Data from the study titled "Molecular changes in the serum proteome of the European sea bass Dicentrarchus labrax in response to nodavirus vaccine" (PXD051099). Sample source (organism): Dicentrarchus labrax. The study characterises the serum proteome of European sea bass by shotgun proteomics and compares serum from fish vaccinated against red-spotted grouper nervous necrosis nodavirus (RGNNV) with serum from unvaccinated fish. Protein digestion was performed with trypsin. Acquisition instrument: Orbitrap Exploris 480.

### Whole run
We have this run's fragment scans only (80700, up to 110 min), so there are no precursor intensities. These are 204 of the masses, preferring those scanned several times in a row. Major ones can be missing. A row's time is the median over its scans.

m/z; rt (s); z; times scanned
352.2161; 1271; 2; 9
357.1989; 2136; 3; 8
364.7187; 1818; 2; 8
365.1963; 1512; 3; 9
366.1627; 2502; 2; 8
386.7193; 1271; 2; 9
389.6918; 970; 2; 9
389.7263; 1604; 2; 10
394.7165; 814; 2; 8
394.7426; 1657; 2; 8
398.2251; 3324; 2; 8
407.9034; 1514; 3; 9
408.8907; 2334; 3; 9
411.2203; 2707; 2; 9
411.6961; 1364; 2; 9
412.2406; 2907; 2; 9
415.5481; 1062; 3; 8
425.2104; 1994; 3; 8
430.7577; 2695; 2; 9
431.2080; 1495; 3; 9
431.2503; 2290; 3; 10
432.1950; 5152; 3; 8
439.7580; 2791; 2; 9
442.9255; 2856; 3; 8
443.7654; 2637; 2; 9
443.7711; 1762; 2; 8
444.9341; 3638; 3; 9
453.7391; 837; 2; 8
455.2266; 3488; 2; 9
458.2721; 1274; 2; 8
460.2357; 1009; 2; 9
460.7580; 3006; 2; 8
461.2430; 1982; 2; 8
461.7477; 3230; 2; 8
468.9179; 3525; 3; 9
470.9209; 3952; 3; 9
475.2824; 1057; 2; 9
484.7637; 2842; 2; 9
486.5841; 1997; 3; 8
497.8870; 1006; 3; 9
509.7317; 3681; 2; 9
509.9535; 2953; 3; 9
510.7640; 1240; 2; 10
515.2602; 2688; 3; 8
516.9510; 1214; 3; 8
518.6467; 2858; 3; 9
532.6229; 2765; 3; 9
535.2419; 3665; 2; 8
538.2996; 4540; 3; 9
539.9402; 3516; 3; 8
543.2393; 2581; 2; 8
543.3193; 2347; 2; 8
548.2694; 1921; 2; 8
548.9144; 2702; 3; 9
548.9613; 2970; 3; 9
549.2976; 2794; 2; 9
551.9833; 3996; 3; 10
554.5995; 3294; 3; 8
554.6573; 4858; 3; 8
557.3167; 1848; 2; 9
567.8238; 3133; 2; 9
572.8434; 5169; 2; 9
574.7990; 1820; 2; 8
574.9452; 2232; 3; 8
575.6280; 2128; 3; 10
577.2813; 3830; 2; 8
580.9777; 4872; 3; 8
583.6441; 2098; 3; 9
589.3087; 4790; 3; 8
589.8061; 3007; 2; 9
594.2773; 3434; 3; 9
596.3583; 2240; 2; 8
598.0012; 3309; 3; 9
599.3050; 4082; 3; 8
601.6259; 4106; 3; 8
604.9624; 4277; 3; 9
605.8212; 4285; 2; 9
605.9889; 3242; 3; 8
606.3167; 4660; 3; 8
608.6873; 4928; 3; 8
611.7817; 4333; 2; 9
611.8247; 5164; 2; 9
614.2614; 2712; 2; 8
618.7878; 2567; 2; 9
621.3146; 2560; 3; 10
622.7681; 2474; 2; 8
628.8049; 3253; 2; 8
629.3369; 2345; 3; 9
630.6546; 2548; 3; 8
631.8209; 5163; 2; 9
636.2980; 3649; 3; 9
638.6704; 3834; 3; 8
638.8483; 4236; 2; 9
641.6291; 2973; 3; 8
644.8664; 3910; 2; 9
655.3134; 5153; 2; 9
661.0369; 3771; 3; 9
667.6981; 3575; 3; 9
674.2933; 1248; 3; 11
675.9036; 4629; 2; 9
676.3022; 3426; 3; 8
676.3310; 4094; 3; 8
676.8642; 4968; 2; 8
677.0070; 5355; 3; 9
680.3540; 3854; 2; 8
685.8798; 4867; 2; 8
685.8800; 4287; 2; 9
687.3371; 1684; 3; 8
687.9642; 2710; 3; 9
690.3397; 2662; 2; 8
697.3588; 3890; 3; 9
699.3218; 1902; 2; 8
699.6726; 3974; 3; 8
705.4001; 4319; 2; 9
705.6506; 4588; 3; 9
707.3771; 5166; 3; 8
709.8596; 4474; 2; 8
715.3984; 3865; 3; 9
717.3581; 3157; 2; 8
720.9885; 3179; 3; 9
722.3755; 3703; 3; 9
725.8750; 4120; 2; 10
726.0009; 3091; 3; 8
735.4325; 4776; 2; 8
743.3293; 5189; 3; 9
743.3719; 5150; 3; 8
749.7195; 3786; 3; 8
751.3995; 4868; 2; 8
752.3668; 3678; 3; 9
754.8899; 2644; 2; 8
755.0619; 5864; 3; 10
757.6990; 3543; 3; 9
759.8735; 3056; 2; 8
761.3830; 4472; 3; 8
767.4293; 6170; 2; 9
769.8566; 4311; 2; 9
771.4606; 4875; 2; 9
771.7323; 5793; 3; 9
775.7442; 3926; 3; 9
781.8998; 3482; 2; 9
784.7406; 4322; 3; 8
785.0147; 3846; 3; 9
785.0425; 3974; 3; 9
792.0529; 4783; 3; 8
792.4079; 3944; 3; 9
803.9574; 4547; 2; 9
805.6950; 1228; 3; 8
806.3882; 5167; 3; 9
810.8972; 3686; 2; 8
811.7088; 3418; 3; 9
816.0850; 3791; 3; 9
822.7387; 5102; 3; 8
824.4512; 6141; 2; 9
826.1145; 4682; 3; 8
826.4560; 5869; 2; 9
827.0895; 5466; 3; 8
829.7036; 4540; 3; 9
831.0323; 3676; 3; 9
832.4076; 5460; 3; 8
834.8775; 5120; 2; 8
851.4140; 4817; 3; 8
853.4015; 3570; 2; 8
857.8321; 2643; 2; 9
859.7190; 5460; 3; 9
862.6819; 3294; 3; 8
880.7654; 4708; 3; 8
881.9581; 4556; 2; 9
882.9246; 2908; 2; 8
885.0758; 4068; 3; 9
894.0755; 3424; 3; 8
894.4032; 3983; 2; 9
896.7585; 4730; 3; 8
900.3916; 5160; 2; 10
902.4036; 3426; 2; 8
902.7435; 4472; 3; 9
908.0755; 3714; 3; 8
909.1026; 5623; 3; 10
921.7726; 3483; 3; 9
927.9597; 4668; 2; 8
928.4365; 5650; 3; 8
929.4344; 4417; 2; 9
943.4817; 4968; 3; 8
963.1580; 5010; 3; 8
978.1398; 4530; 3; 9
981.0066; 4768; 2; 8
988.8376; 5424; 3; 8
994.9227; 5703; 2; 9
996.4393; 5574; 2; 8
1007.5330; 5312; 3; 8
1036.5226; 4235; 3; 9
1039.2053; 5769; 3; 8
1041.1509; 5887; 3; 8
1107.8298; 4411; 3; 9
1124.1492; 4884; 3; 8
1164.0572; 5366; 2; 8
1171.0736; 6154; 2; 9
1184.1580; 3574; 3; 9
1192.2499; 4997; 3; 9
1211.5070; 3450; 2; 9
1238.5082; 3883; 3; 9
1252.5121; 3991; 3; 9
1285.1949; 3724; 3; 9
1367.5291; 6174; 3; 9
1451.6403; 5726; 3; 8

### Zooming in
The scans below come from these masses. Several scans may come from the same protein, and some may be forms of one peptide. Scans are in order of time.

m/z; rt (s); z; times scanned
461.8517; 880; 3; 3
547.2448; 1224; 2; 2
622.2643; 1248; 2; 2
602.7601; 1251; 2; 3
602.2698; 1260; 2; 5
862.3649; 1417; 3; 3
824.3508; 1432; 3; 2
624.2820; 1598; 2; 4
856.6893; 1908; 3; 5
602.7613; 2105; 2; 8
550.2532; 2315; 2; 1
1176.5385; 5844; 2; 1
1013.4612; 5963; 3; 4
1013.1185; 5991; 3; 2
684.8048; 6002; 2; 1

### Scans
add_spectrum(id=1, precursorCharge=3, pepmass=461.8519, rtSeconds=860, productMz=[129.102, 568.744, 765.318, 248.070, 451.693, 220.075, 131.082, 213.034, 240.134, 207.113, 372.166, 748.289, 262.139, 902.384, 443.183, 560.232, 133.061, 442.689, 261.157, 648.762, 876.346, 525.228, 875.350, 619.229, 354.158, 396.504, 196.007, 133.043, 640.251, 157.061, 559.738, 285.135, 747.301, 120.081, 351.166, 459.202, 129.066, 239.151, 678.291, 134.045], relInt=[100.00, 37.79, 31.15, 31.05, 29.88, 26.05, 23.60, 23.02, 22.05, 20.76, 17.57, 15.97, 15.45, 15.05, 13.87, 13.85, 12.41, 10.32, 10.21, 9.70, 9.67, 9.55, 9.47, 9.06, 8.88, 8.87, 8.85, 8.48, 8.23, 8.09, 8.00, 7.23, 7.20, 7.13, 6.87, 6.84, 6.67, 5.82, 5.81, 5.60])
Suggested sequence: SC[+57.0215]SFHSC[+57.0215]QQKN[+0.9840], probability 0.50 or SC[+57.0215]SFHSC[+57.0215]QQ[+0.9840]KN, probability 0.25 or SC[+57.0215]SFHSC[+57.0215]Q[+0.9840]QKN, probability 0.20
Fragment annotation (best match):
Imm-F: 120.08
Imm-C(cam): 133.04
y1: 134.05
a2: 220.08
b2: 248.07
y2: 262.14
int(FH): 285.14
int(SFH-H2O): 354.16
int(SFH): 372.17
y7-H2O++: 442.69
y7-NH3++: 443.18
y7++: 451.69
int(SFHS): 459.20
y8++: 525.23
y9-H2O++: 559.74
y9-NH3++: 560.23
y9++: 568.74
b5: 619.23
y10-NH3++: 640.25
y10++: 648.76
y5: 678.29
y6-NH3: 748.29
y6: 765.32
y7: 902.38

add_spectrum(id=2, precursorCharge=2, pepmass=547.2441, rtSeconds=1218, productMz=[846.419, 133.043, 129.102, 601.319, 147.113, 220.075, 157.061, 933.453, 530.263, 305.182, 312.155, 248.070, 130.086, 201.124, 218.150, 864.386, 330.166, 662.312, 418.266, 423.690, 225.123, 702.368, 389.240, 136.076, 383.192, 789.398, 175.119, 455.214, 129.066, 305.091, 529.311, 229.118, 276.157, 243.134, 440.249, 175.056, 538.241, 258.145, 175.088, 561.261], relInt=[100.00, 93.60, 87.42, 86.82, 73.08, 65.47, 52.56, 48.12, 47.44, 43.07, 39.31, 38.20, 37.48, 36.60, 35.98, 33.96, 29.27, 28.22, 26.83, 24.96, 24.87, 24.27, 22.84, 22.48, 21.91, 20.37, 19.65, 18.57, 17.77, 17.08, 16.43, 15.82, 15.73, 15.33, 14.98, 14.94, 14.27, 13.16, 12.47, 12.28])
Suggested sequence: C[+57.0215]SGSTPDLEK, probability 0.99
Fragment annotation:
y1-H2O: 129.10
y1-NH3: 130.09
a1: 133.04
y1: 147.11
int(DL-CO): 201.12
a2: 220.08
int(LE-H2O): 225.12
int(DL): 229.12
int(LE): 243.13
b2: 248.07
y2-H2O: 258.15
y2: 276.16
b3: 305.09
y3: 389.24
int(PDLE): 455.21
parent-H2O++: 538.24
y5: 601.32
y6: 702.37
y7: 789.40
y8: 846.42
y9: 933.45

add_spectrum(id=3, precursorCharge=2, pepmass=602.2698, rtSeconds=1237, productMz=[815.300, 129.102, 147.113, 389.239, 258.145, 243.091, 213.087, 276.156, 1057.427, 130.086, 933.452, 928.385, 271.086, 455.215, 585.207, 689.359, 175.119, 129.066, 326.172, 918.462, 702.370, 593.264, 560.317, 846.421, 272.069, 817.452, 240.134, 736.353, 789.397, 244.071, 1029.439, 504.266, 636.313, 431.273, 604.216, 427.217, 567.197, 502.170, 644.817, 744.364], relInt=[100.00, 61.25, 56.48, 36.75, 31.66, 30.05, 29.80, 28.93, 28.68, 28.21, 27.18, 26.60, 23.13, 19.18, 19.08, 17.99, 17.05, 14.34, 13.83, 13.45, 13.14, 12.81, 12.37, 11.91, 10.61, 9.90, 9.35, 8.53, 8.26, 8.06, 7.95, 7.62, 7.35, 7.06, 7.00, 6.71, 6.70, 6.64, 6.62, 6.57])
Relative to scan 2, this peptide measures about 110.05 Da heavier. Recurring here: that scan's y1, y2, y3, y6, y7 and y8.
Suggested sequence: QC[+57.0215]S[-18.0106]GSTPDLEK, probability 0.85
Fragment annotation:
y1-H2O: 129.10
y1-NH3: 130.09
y1: 147.11
int(PD): 213.09
y2-H2O: 258.15
b2-H2O: 271.09
b2-NH3: 272.07
y2: 276.16
int(PDL): 326.17
y3: 389.24
int(TPDL): 427.22
int(PDLE): 455.22
b5: 502.17
y4: 504.27
b6-H2O: 585.21
parent-H2O++: 593.26
y6: 702.37
y7: 789.40
b8: 815.30
y8: 846.42
b9: 928.39
b10: 1057.43

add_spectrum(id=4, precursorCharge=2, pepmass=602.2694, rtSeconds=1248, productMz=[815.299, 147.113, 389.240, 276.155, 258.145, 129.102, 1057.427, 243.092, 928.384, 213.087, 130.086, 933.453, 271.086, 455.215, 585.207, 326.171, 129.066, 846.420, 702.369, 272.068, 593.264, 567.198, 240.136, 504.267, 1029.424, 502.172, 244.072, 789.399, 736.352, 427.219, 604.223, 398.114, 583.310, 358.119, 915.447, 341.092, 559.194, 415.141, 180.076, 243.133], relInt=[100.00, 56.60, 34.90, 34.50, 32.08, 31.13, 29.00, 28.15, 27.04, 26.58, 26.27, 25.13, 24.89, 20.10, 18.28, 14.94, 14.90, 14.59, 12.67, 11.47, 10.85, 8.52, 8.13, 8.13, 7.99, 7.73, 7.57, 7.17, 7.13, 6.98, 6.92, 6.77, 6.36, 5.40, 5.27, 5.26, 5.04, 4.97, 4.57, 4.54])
The same precursor as scan 3 and at about the same time. Shared peaks include that scan's b10, y1, y2, y3, y4, y6, y7 and y8.
Suggested sequence: QC[+57.0215]S[-18.0106]GSTPDLEK, probability 0.90
Fragment annotation:
y1-H2O: 129.10
y1-NH3: 130.09
y1: 147.11
int(PD): 213.09
int(LE): 243.13
y2-H2O: 258.15
b2-H2O: 271.09
b2-NH3: 272.07
y2: 276.16
int(PDL): 326.17
b3-NH3: 341.09
b3: 358.12
y3: 389.24
b4-NH3: 398.11
b4: 415.14
int(TPDL): 427.22
int(PDLE): 455.22
b5: 502.17
y4: 504.27
y5-H2O: 583.31
b6-H2O: 585.21
parent-H2O++: 593.26
y6: 702.37
y7: 789.40
b8: 815.30
y8: 846.42
y9: 915.45
b9: 928.38
b10: 1057.43

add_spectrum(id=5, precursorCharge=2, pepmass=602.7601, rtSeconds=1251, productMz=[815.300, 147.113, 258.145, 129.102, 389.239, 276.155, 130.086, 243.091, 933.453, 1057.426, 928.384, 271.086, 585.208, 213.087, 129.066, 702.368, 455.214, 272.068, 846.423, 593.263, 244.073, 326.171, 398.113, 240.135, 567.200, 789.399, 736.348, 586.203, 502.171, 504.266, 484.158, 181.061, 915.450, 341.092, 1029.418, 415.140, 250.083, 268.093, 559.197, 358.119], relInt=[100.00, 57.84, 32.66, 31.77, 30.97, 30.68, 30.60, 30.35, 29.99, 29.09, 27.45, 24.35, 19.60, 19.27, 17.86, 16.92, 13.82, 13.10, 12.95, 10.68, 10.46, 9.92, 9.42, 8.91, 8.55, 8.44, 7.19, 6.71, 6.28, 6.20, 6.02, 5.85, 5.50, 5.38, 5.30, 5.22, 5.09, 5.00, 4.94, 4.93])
Relative to scan 3, the neutral mass is about 0.98 Da heavier. The peaks in common include that scan's y1, y2, y3, y4, y6, y7 and y8.
Suggested sequence: [-17.0265]-QC[+57.0215]SGSTPDLEK, probability 0.99
Fragment annotation:
y1-H2O: 129.10
y1-NH3: 130.09
y1: 147.11
int(PD): 213.09
a2: 244.07
y2-H2O: 258.15
b2: 272.07
y2: 276.16
int(PDL): 326.17
b3-H2O: 341.09
y3: 389.24
b4-H2O: 398.11
int(PDLE): 455.21
y4: 504.27
y6: 702.37
y7: 789.40
y8: 846.42
y9-H2O: 915.45
y9: 933.45

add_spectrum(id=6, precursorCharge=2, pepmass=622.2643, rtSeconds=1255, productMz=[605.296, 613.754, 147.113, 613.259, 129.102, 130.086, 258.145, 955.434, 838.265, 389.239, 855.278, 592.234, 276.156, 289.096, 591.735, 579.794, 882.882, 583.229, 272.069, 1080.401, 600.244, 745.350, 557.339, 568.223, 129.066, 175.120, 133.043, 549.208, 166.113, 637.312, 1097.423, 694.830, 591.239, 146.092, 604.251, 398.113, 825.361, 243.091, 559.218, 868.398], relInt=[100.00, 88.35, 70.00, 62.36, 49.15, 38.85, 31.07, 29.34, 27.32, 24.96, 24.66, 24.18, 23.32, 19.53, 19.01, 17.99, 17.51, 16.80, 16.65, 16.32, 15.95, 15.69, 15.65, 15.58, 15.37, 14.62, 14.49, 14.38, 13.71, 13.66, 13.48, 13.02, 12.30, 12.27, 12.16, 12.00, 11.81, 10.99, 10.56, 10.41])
Compared with scan 5, the neutral mass is about 39.01 Da heavier. Shared peaks include that scan's y1, y2 and y3.
Suggested sequence: QC[+57.0215]SGSTPDLEK plus a sodium ion in place of a proton (+21.982 Da), site not determined, probability 0.90
Fragment annotation:
y1-H2O: 129.10
y1-NH3: 130.09
Imm-C(cam): 133.04
y1: 147.11
y2-H2O: 258.15
b2-NH3: 272.07
y2: 276.16
b2: 289.10
y3: 389.24
y5-H2O: 605.30
parent-H2O++: 613.26
parent-NH3++: 613.75
b8-NH3: 838.27
y8: 868.40
y9: 955.43
b10-NH3: 1080.40
b10: 1097.42

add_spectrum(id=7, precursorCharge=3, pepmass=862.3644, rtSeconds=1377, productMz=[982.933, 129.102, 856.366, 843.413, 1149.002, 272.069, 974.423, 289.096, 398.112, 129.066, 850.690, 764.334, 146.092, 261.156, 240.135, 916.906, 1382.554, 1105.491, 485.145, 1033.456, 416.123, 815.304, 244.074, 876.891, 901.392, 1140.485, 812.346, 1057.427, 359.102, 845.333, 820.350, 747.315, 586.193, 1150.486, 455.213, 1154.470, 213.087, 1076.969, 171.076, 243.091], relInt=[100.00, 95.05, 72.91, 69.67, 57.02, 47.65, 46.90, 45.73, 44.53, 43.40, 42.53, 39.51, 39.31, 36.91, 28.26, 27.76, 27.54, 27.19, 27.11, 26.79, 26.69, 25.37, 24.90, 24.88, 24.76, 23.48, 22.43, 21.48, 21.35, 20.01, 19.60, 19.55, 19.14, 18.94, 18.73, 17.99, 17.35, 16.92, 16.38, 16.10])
Suggested sequence: QC[+57.0215]SGSTPDLEKSC[+57.0215]SFHSC[+57.0215]QQKN, probability 0.99
Fragment annotation:
int(PD): 213.09
y2: 261.16
b2-NH3: 272.07
b2: 289.10
b3-NH3: 359.10
b4-NH3: 416.12
int(PDLE): 455.21
y6: 764.33
b8-H2O: 815.30
y13++: 820.35
parent-H2O+++: 856.37
y14++: 876.89
y7: 901.39
y16-NH3++: 974.42
y16++: 982.93
y17++: 1033.46
b10-H2O: 1057.43
y18++: 1076.97
y19++: 1105.49
y20-NH3++: 1140.49
y20++: 1149.00
y11: 1382.55

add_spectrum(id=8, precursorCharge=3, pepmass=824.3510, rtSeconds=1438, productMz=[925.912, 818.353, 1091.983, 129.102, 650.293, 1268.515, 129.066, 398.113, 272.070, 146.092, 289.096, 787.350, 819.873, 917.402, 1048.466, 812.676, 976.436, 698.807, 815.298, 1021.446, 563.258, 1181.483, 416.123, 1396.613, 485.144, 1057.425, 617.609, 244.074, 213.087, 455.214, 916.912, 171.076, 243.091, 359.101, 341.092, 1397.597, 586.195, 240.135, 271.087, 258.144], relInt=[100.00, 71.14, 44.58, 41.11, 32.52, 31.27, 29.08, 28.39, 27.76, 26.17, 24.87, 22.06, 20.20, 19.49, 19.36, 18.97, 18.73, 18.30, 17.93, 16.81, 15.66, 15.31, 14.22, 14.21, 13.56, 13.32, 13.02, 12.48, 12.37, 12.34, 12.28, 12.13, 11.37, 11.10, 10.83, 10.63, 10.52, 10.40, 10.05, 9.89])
Compared with scan 7, this peptide measures about 114.04 Da lighter. Shared peaks include that scan's b2. Shifted by that mass, divided by the ion's charge: scan 7's y6 to 650.29 (y5 here), y7 to 787.35 (y6 here), y11 to 1268.52 (y10 here), y14++ to 819.87 (y13++ here), y16++ to 925.91 (y15++ here).
Suggested sequence: QC[+57.0215]SGSTPDLEKSC[+57.0215]SFHSC[+57.0215]QQK, probability 0.99
Fragment annotation:
y1-H2O: 129.10
int(PD): 213.09
y2-NH3: 258.14
b2-H2O: 271.09
b2-NH3: 272.07
b2: 289.10
b3-NH3: 359.10
b4-NH3: 416.12
int(PDLE): 455.21
y4: 563.26
y5: 650.29
y11++: 698.81
y6: 787.35
b8-H2O: 815.30
parent-H2O+++: 818.35
y13++: 819.87
y15-H2O++: 916.91
y7-NH3: 917.40
y15++: 925.91
y16++: 976.44
y8: 1021.45
y18++: 1048.47
b10-H2O: 1057.43
y19++: 1091.98
y9: 1181.48
y10: 1268.52
y11: 1396.61

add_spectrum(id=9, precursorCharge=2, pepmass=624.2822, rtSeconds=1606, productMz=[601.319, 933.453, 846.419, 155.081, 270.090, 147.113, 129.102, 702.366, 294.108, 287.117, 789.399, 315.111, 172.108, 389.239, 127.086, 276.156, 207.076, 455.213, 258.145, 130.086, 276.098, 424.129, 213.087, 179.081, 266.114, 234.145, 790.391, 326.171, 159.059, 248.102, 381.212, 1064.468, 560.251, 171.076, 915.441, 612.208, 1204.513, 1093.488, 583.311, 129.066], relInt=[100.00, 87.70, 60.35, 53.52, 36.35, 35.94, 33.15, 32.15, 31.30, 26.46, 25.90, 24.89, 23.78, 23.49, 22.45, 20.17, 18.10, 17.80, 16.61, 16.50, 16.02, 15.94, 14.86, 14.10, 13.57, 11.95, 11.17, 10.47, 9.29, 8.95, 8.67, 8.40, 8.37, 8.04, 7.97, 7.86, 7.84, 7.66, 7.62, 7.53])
Against scan 6, this peptide measures about 4.04 Da heavier. Shared peaks include scan 6's y1, y2 and y3.
Suggested sequence: [+26.0157]-QC[+57.0215]SGSTPDLEK, probability 0.90
Fragment annotation:
a1: 127.09
y1-H2O: 129.10
y1-NH3: 130.09
y1: 147.11
b1: 155.08
int(PD): 213.09
y2-H2O: 258.15
y2: 276.16
a2: 287.12
b2: 315.11
int(PDL): 326.17
y3: 389.24
int(PDLE): 455.21
y5-H2O: 583.31
y5: 601.32
y6: 702.37
y7: 789.40
y8: 846.42
y9-H2O: 915.44
y9: 933.45
y10: 1093.49

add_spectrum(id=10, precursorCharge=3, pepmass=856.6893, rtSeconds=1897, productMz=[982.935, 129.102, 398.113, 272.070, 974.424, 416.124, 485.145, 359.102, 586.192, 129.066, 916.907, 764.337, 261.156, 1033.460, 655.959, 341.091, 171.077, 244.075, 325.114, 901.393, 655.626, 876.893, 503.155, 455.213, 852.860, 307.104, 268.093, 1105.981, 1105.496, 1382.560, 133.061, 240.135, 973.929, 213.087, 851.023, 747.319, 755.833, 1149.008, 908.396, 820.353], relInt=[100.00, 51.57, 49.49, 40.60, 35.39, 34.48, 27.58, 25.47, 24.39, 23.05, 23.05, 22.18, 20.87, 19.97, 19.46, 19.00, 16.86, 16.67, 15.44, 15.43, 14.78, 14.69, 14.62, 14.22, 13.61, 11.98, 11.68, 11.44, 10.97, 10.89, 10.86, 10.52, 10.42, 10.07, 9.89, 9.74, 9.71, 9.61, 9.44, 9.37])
Against scan 7, the neutral mass is about 17.03 Da lighter. Shared peaks include that scan's y6, y7, y11, y13++, y14++, y16++, y17++ and y20++. Moved by the same mass: scan 7's b2 to 272.07.
Suggested sequence: [-17.0265]-QC[+57.0215]SGSTPDLEKSC[+57.0215]SFHSC[+57.0215]QQKN, probability 0.99
Fragment annotation:
y1: 133.06
int(PD): 213.09
a2: 244.08
y2: 261.16
b2: 272.07
b3-H2O: 341.09
b3: 359.10
b4-H2O: 398.11
b4: 416.12
int(PDLE): 455.21
b5-H2O: 485.15
b5: 503.16
b6-H2O: 586.19
y12++: 755.83
y6: 764.34
y13++: 820.35
parent-NH3+++: 851.02
y14++: 876.89
y7: 901.39
y16-H2O++: 973.93
y16-NH3++: 974.42
y16++: 982.94
y17++: 1033.46
y20++: 1149.01
y11: 1382.56

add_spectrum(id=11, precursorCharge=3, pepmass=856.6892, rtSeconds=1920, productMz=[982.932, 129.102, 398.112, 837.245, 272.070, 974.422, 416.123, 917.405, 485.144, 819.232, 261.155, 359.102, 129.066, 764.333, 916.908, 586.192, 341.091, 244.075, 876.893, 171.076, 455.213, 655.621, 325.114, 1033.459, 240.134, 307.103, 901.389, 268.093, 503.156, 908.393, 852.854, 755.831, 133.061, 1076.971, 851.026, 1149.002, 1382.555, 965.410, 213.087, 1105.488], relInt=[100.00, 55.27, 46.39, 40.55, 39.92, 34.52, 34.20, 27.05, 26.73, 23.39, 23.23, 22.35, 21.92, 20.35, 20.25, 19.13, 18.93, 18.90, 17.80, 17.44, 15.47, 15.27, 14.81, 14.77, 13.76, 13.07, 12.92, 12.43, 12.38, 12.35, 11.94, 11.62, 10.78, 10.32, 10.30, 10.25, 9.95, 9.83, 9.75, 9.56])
The same precursor as scan 10 and at about the same time. Shared peaks include that scan's y6, y7, y11, y12++, y14++, y16++, y17++ and y20++.
Suggested sequence: [-17.0265]-QC[+57.0215]SGSTPDLEKSC[+57.0215]SFHSC[+57.0215]QQKN, probability 0.99
Fragment annotation:
y1: 133.06
int(PD): 213.09
a2: 244.08
y2: 261.16
b2: 272.07
b3-H2O: 341.09
b3: 359.10
b4-H2O: 398.11
b4: 416.12
int(PDLE): 455.21
b5-H2O: 485.14
b5: 503.16
b6-H2O: 586.19
y12++: 755.83
y6: 764.33
y14++: 876.89
y7: 901.39
y16-NH3++: 974.42
y16++: 982.93
y17++: 1033.46
y18++: 1076.97
y19++: 1105.49
y20++: 1149.00
y11: 1382.56

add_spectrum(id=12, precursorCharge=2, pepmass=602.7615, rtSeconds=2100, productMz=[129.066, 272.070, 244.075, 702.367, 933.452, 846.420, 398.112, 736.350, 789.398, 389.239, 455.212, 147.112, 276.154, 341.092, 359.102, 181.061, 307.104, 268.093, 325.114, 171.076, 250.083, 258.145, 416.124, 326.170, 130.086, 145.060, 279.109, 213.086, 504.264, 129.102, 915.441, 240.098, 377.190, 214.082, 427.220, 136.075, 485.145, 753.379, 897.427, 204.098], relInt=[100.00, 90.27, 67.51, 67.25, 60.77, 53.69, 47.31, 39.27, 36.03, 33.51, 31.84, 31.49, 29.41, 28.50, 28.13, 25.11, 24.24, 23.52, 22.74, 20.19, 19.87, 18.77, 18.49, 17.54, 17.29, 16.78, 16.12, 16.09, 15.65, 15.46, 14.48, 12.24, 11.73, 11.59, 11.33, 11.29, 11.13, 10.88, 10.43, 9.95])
Same precursor as scan 5, but 14 min later. Recurring here: scan 5's y1, y2, y3, y4, y6, y7, y8 and y9.
Suggested sequence: [-17.0265]-QC[+57.0215]SGSTPDLEK, probability 0.98
Fragment annotation:
y1-H2O: 129.10
y1-NH3: 130.09
int(SG): 145.06
y1: 147.11
int(PD): 213.09
a2: 244.08
y2-H2O: 258.15
b2: 272.07
y2: 276.15
int(PDL): 326.17
b3-H2O: 341.09
b3: 359.10
y3: 389.24
b4-H2O: 398.11
b4: 416.12
int(TPDL): 427.22
int(PDLE): 455.21
b5-H2O: 485.15
y4: 504.26
y6: 702.37
y7: 789.40
y8: 846.42
y9-H2O: 915.44
y9: 933.45

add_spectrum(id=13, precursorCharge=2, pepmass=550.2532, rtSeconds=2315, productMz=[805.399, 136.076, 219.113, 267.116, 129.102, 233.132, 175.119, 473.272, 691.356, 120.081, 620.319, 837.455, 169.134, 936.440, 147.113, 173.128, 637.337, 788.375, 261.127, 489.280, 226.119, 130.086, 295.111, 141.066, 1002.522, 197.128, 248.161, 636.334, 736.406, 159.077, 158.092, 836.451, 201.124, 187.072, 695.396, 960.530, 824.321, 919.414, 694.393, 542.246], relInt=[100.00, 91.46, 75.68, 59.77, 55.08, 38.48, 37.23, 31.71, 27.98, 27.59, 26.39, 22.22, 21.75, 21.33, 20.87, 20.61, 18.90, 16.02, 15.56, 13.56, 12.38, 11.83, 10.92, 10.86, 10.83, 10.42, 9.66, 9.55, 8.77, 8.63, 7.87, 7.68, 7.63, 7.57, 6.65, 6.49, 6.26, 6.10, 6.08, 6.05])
Suggested sequence: YMNAMNSLR, probability 0.99
Fragment annotation:
Imm-Y: 136.08
y1-NH3: 158.09
int(SL-CO): 173.13
y1: 175.12
int(SL): 201.12
a2: 267.12
b2: 295.11
y4: 489.28
y5: 620.32
y6: 691.36
y7-NH3: 788.38
y7: 805.40
y8-NH3: 919.41
y8: 936.44

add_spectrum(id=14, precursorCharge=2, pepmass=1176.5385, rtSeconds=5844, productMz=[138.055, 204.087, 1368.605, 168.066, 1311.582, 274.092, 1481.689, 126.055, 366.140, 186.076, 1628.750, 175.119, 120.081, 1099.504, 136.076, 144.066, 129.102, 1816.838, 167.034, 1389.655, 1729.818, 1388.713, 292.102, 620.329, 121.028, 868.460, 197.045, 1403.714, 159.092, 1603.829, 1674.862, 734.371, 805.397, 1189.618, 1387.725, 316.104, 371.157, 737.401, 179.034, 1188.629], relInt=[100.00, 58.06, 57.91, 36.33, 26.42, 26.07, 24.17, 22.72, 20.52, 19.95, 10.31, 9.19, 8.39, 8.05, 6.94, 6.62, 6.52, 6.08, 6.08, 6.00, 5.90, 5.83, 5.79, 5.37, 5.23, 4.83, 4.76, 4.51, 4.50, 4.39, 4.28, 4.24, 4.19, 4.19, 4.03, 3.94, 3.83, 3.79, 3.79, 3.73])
Suggested sequence: AETSFSTFLGPDYMNAMNSLR, probability 0.99
Fragment annotation:
Imm-F: 120.08
Imm-Y: 136.08
y1: 175.12
b4-H2O: 371.16
y7: 805.40
y9: 1099.50
y11: 1311.58
y12: 1368.61
y13: 1481.69
y14: 1628.75
y15: 1729.82
y16: 1816.84

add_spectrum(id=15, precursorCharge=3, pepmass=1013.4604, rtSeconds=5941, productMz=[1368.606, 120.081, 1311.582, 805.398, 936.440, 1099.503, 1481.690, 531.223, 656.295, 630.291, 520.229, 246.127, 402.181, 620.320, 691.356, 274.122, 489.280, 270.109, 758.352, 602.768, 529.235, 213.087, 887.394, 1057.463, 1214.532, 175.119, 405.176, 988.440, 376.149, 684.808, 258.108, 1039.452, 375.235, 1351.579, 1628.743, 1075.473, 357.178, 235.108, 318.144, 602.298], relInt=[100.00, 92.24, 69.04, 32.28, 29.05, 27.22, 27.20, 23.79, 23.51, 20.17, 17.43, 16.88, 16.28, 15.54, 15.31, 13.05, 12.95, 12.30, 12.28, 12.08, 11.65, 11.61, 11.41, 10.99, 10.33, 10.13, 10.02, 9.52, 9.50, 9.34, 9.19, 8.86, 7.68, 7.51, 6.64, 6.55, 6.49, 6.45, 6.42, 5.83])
Against scan 14, this peptide measures about 686.30 Da heavier. Shared peaks include scan 14's y1, y7, y9, y11, y12, y13 and y14.
Suggested sequence: C[+57.0215]LQEVGAETSFSTFLGPDYMNAMNSLR, probability 0.99
Fragment annotation:
Imm-F: 120.08
y1: 175.12
int(PD): 213.09
int(SF): 235.11
a2: 246.13
int(QE): 258.11
int(GPD): 270.11
b2: 274.12
int(QEV): 357.18
y3: 375.24
int(PDY): 376.15
b3: 402.18
y4: 489.28
b4: 531.22
a5: 602.30
y5: 620.32
b5: 630.29
y11++: 656.30
y12++: 684.81
y6: 691.36
b7: 758.35
y7: 805.40
b8: 887.39
y8: 936.44
b9: 988.44
b10-H2O: 1057.46
b10: 1075.47
y9: 1099.50
y10: 1214.53
y11: 1311.58
y12-NH3: 1351.58
y12: 1368.61
y13: 1481.69
y14: 1628.74

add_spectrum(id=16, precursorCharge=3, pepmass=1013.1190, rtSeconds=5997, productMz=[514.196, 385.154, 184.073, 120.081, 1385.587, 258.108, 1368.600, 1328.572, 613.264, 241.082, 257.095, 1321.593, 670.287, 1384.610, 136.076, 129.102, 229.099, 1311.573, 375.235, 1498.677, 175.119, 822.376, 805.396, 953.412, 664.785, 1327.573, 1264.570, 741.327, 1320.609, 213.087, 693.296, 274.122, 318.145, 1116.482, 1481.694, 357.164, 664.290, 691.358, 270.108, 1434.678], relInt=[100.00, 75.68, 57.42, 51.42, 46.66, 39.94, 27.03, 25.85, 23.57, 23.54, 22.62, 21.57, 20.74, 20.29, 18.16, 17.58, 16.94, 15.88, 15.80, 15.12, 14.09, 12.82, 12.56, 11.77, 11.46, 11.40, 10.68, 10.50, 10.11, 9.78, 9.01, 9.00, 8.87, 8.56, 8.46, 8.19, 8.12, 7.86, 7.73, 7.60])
Suggested sequence: C[+39.9949]LQEVGAETSFSTFLGPDYM[+15.9949]NAMNSLR, probability 0.40
Fragment annotation:
Imm-F: 120.08
Imm-Y: 136.08
y1: 175.12
int(PD): 213.09
a2: 229.10
b2: 257.10
int(QE): 258.11
int(GPD): 270.11
y3: 375.24
b3: 385.15
b4: 514.20
b5: 613.26
y11++: 664.29
y11++ 13C: 664.79
b6: 670.29
y6: 691.36
b7: 741.33
y7: 805.40
y11: 1327.57
y12: 1384.61

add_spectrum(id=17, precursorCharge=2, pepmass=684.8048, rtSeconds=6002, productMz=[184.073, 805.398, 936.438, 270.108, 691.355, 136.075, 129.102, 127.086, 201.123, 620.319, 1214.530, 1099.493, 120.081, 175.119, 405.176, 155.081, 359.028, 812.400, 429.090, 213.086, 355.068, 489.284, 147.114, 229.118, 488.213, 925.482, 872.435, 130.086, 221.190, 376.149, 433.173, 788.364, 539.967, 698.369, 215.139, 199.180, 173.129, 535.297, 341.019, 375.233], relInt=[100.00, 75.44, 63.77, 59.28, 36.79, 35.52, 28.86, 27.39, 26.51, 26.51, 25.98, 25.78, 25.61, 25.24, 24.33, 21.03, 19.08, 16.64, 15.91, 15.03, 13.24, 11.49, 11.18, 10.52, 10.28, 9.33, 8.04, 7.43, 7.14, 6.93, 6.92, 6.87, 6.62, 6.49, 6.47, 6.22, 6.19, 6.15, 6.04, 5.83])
Against scan 13, the neutral mass is about 269.10 Da heavier. Shared peaks include scan 13's y1, y5, y6, y7 and y8.
Suggested sequence: GPDYMNAMNSLR, probability 0.99
Fragment annotation:
a2: 127.09
Imm-Y: 136.08
b2: 155.08
int(SL-CO): 173.13
y1: 175.12
int(SL): 201.12
int(PD): 213.09
b3: 270.11
y3: 375.23
int(PDY): 376.15
a4: 405.18
b4: 433.17
y5: 620.32
y6: 691.36
y7-NH3: 788.36
y7: 805.40
y8: 936.44
y9: 1099.49
y10: 1214.53

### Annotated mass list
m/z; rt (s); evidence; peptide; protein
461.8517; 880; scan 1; SC[+57.0215]SFHSC[+57.0215]QQKN[+0.9840] (site uncertain); Serotransferrin (A0A8C4EEN9)
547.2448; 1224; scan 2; C[+57.0215]SGSTPDLEK; Serotransferrin (A0A8C4EEN9)
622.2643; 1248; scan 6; QC[+57.0215]SGSTPDLEK with a sodium ion in place of a proton (+21.982 Da); the site is not settled; Serotransferrin (A0A8C4EEN9)
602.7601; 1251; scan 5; [-17.0265]-QC[+57.0215]SGSTPDLEK; Serotransferrin (A0A8C4EEN9)
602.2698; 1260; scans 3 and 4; QC[+57.0215]S[-18.0106]GSTPDLEK; Serotransferrin (A0A8C4EEN9)
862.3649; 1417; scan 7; QC[+57.0215]SGSTPDLEKSC[+57.0215]SFHSC[+57.0215]QQKN; Serotransferrin (A0A8C4EEN9)
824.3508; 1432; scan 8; QC[+57.0215]SGSTPDLEKSC[+57.0215]SFHSC[+57.0215]QQK; Serotransferrin (A0A8C4EEN9)
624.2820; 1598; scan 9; [+26.0157]-QC[+57.0215]SGSTPDLEK; Serotransferrin (A0A8C4EEN9)
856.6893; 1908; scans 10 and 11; [-17.0265]-QC[+57.0215]SGSTPDLEKSC[+57.0215]SFHSC[+57.0215]QQKN; Serotransferrin (A0A8C4EEN9)
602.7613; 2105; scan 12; [-17.0265]-QC[+57.0215]SGSTPDLEK; Serotransferrin (A0A8C4EEN9)
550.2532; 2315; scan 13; YMNAMNSLR; Serotransferrin (A0A8C4EEN9)
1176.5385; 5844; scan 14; AETSFSTFLGPDYMNAMNSLR; Serotransferrin (A0A8C4EEN9)
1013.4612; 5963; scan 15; C[+57.0215]LQEVGAETSFSTFLGPDYMNAMNSLR; Serotransferrin (A0A8C4EEN9)
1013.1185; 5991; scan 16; C[+39.9949]LQEVGAETSFSTFLGPDYM[+15.9949]NAMNSLR (only a guess); Serotransferrin (A0A8C4EEN9), if the peptide is right
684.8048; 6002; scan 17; GPDYMNAMNSLR; Serotransferrin (A0A8C4EEN9)

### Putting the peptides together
- Scans 1, 2, 3, 4, 5, 6, 7, 8, 9, 10, 11, 12, 13, 14, 15 and 17: 9 peptides of Serotransferrin (A0A8C4EEN9). These scans cover residues 637-685 of its 685 residues. Scan 16 may belong here too.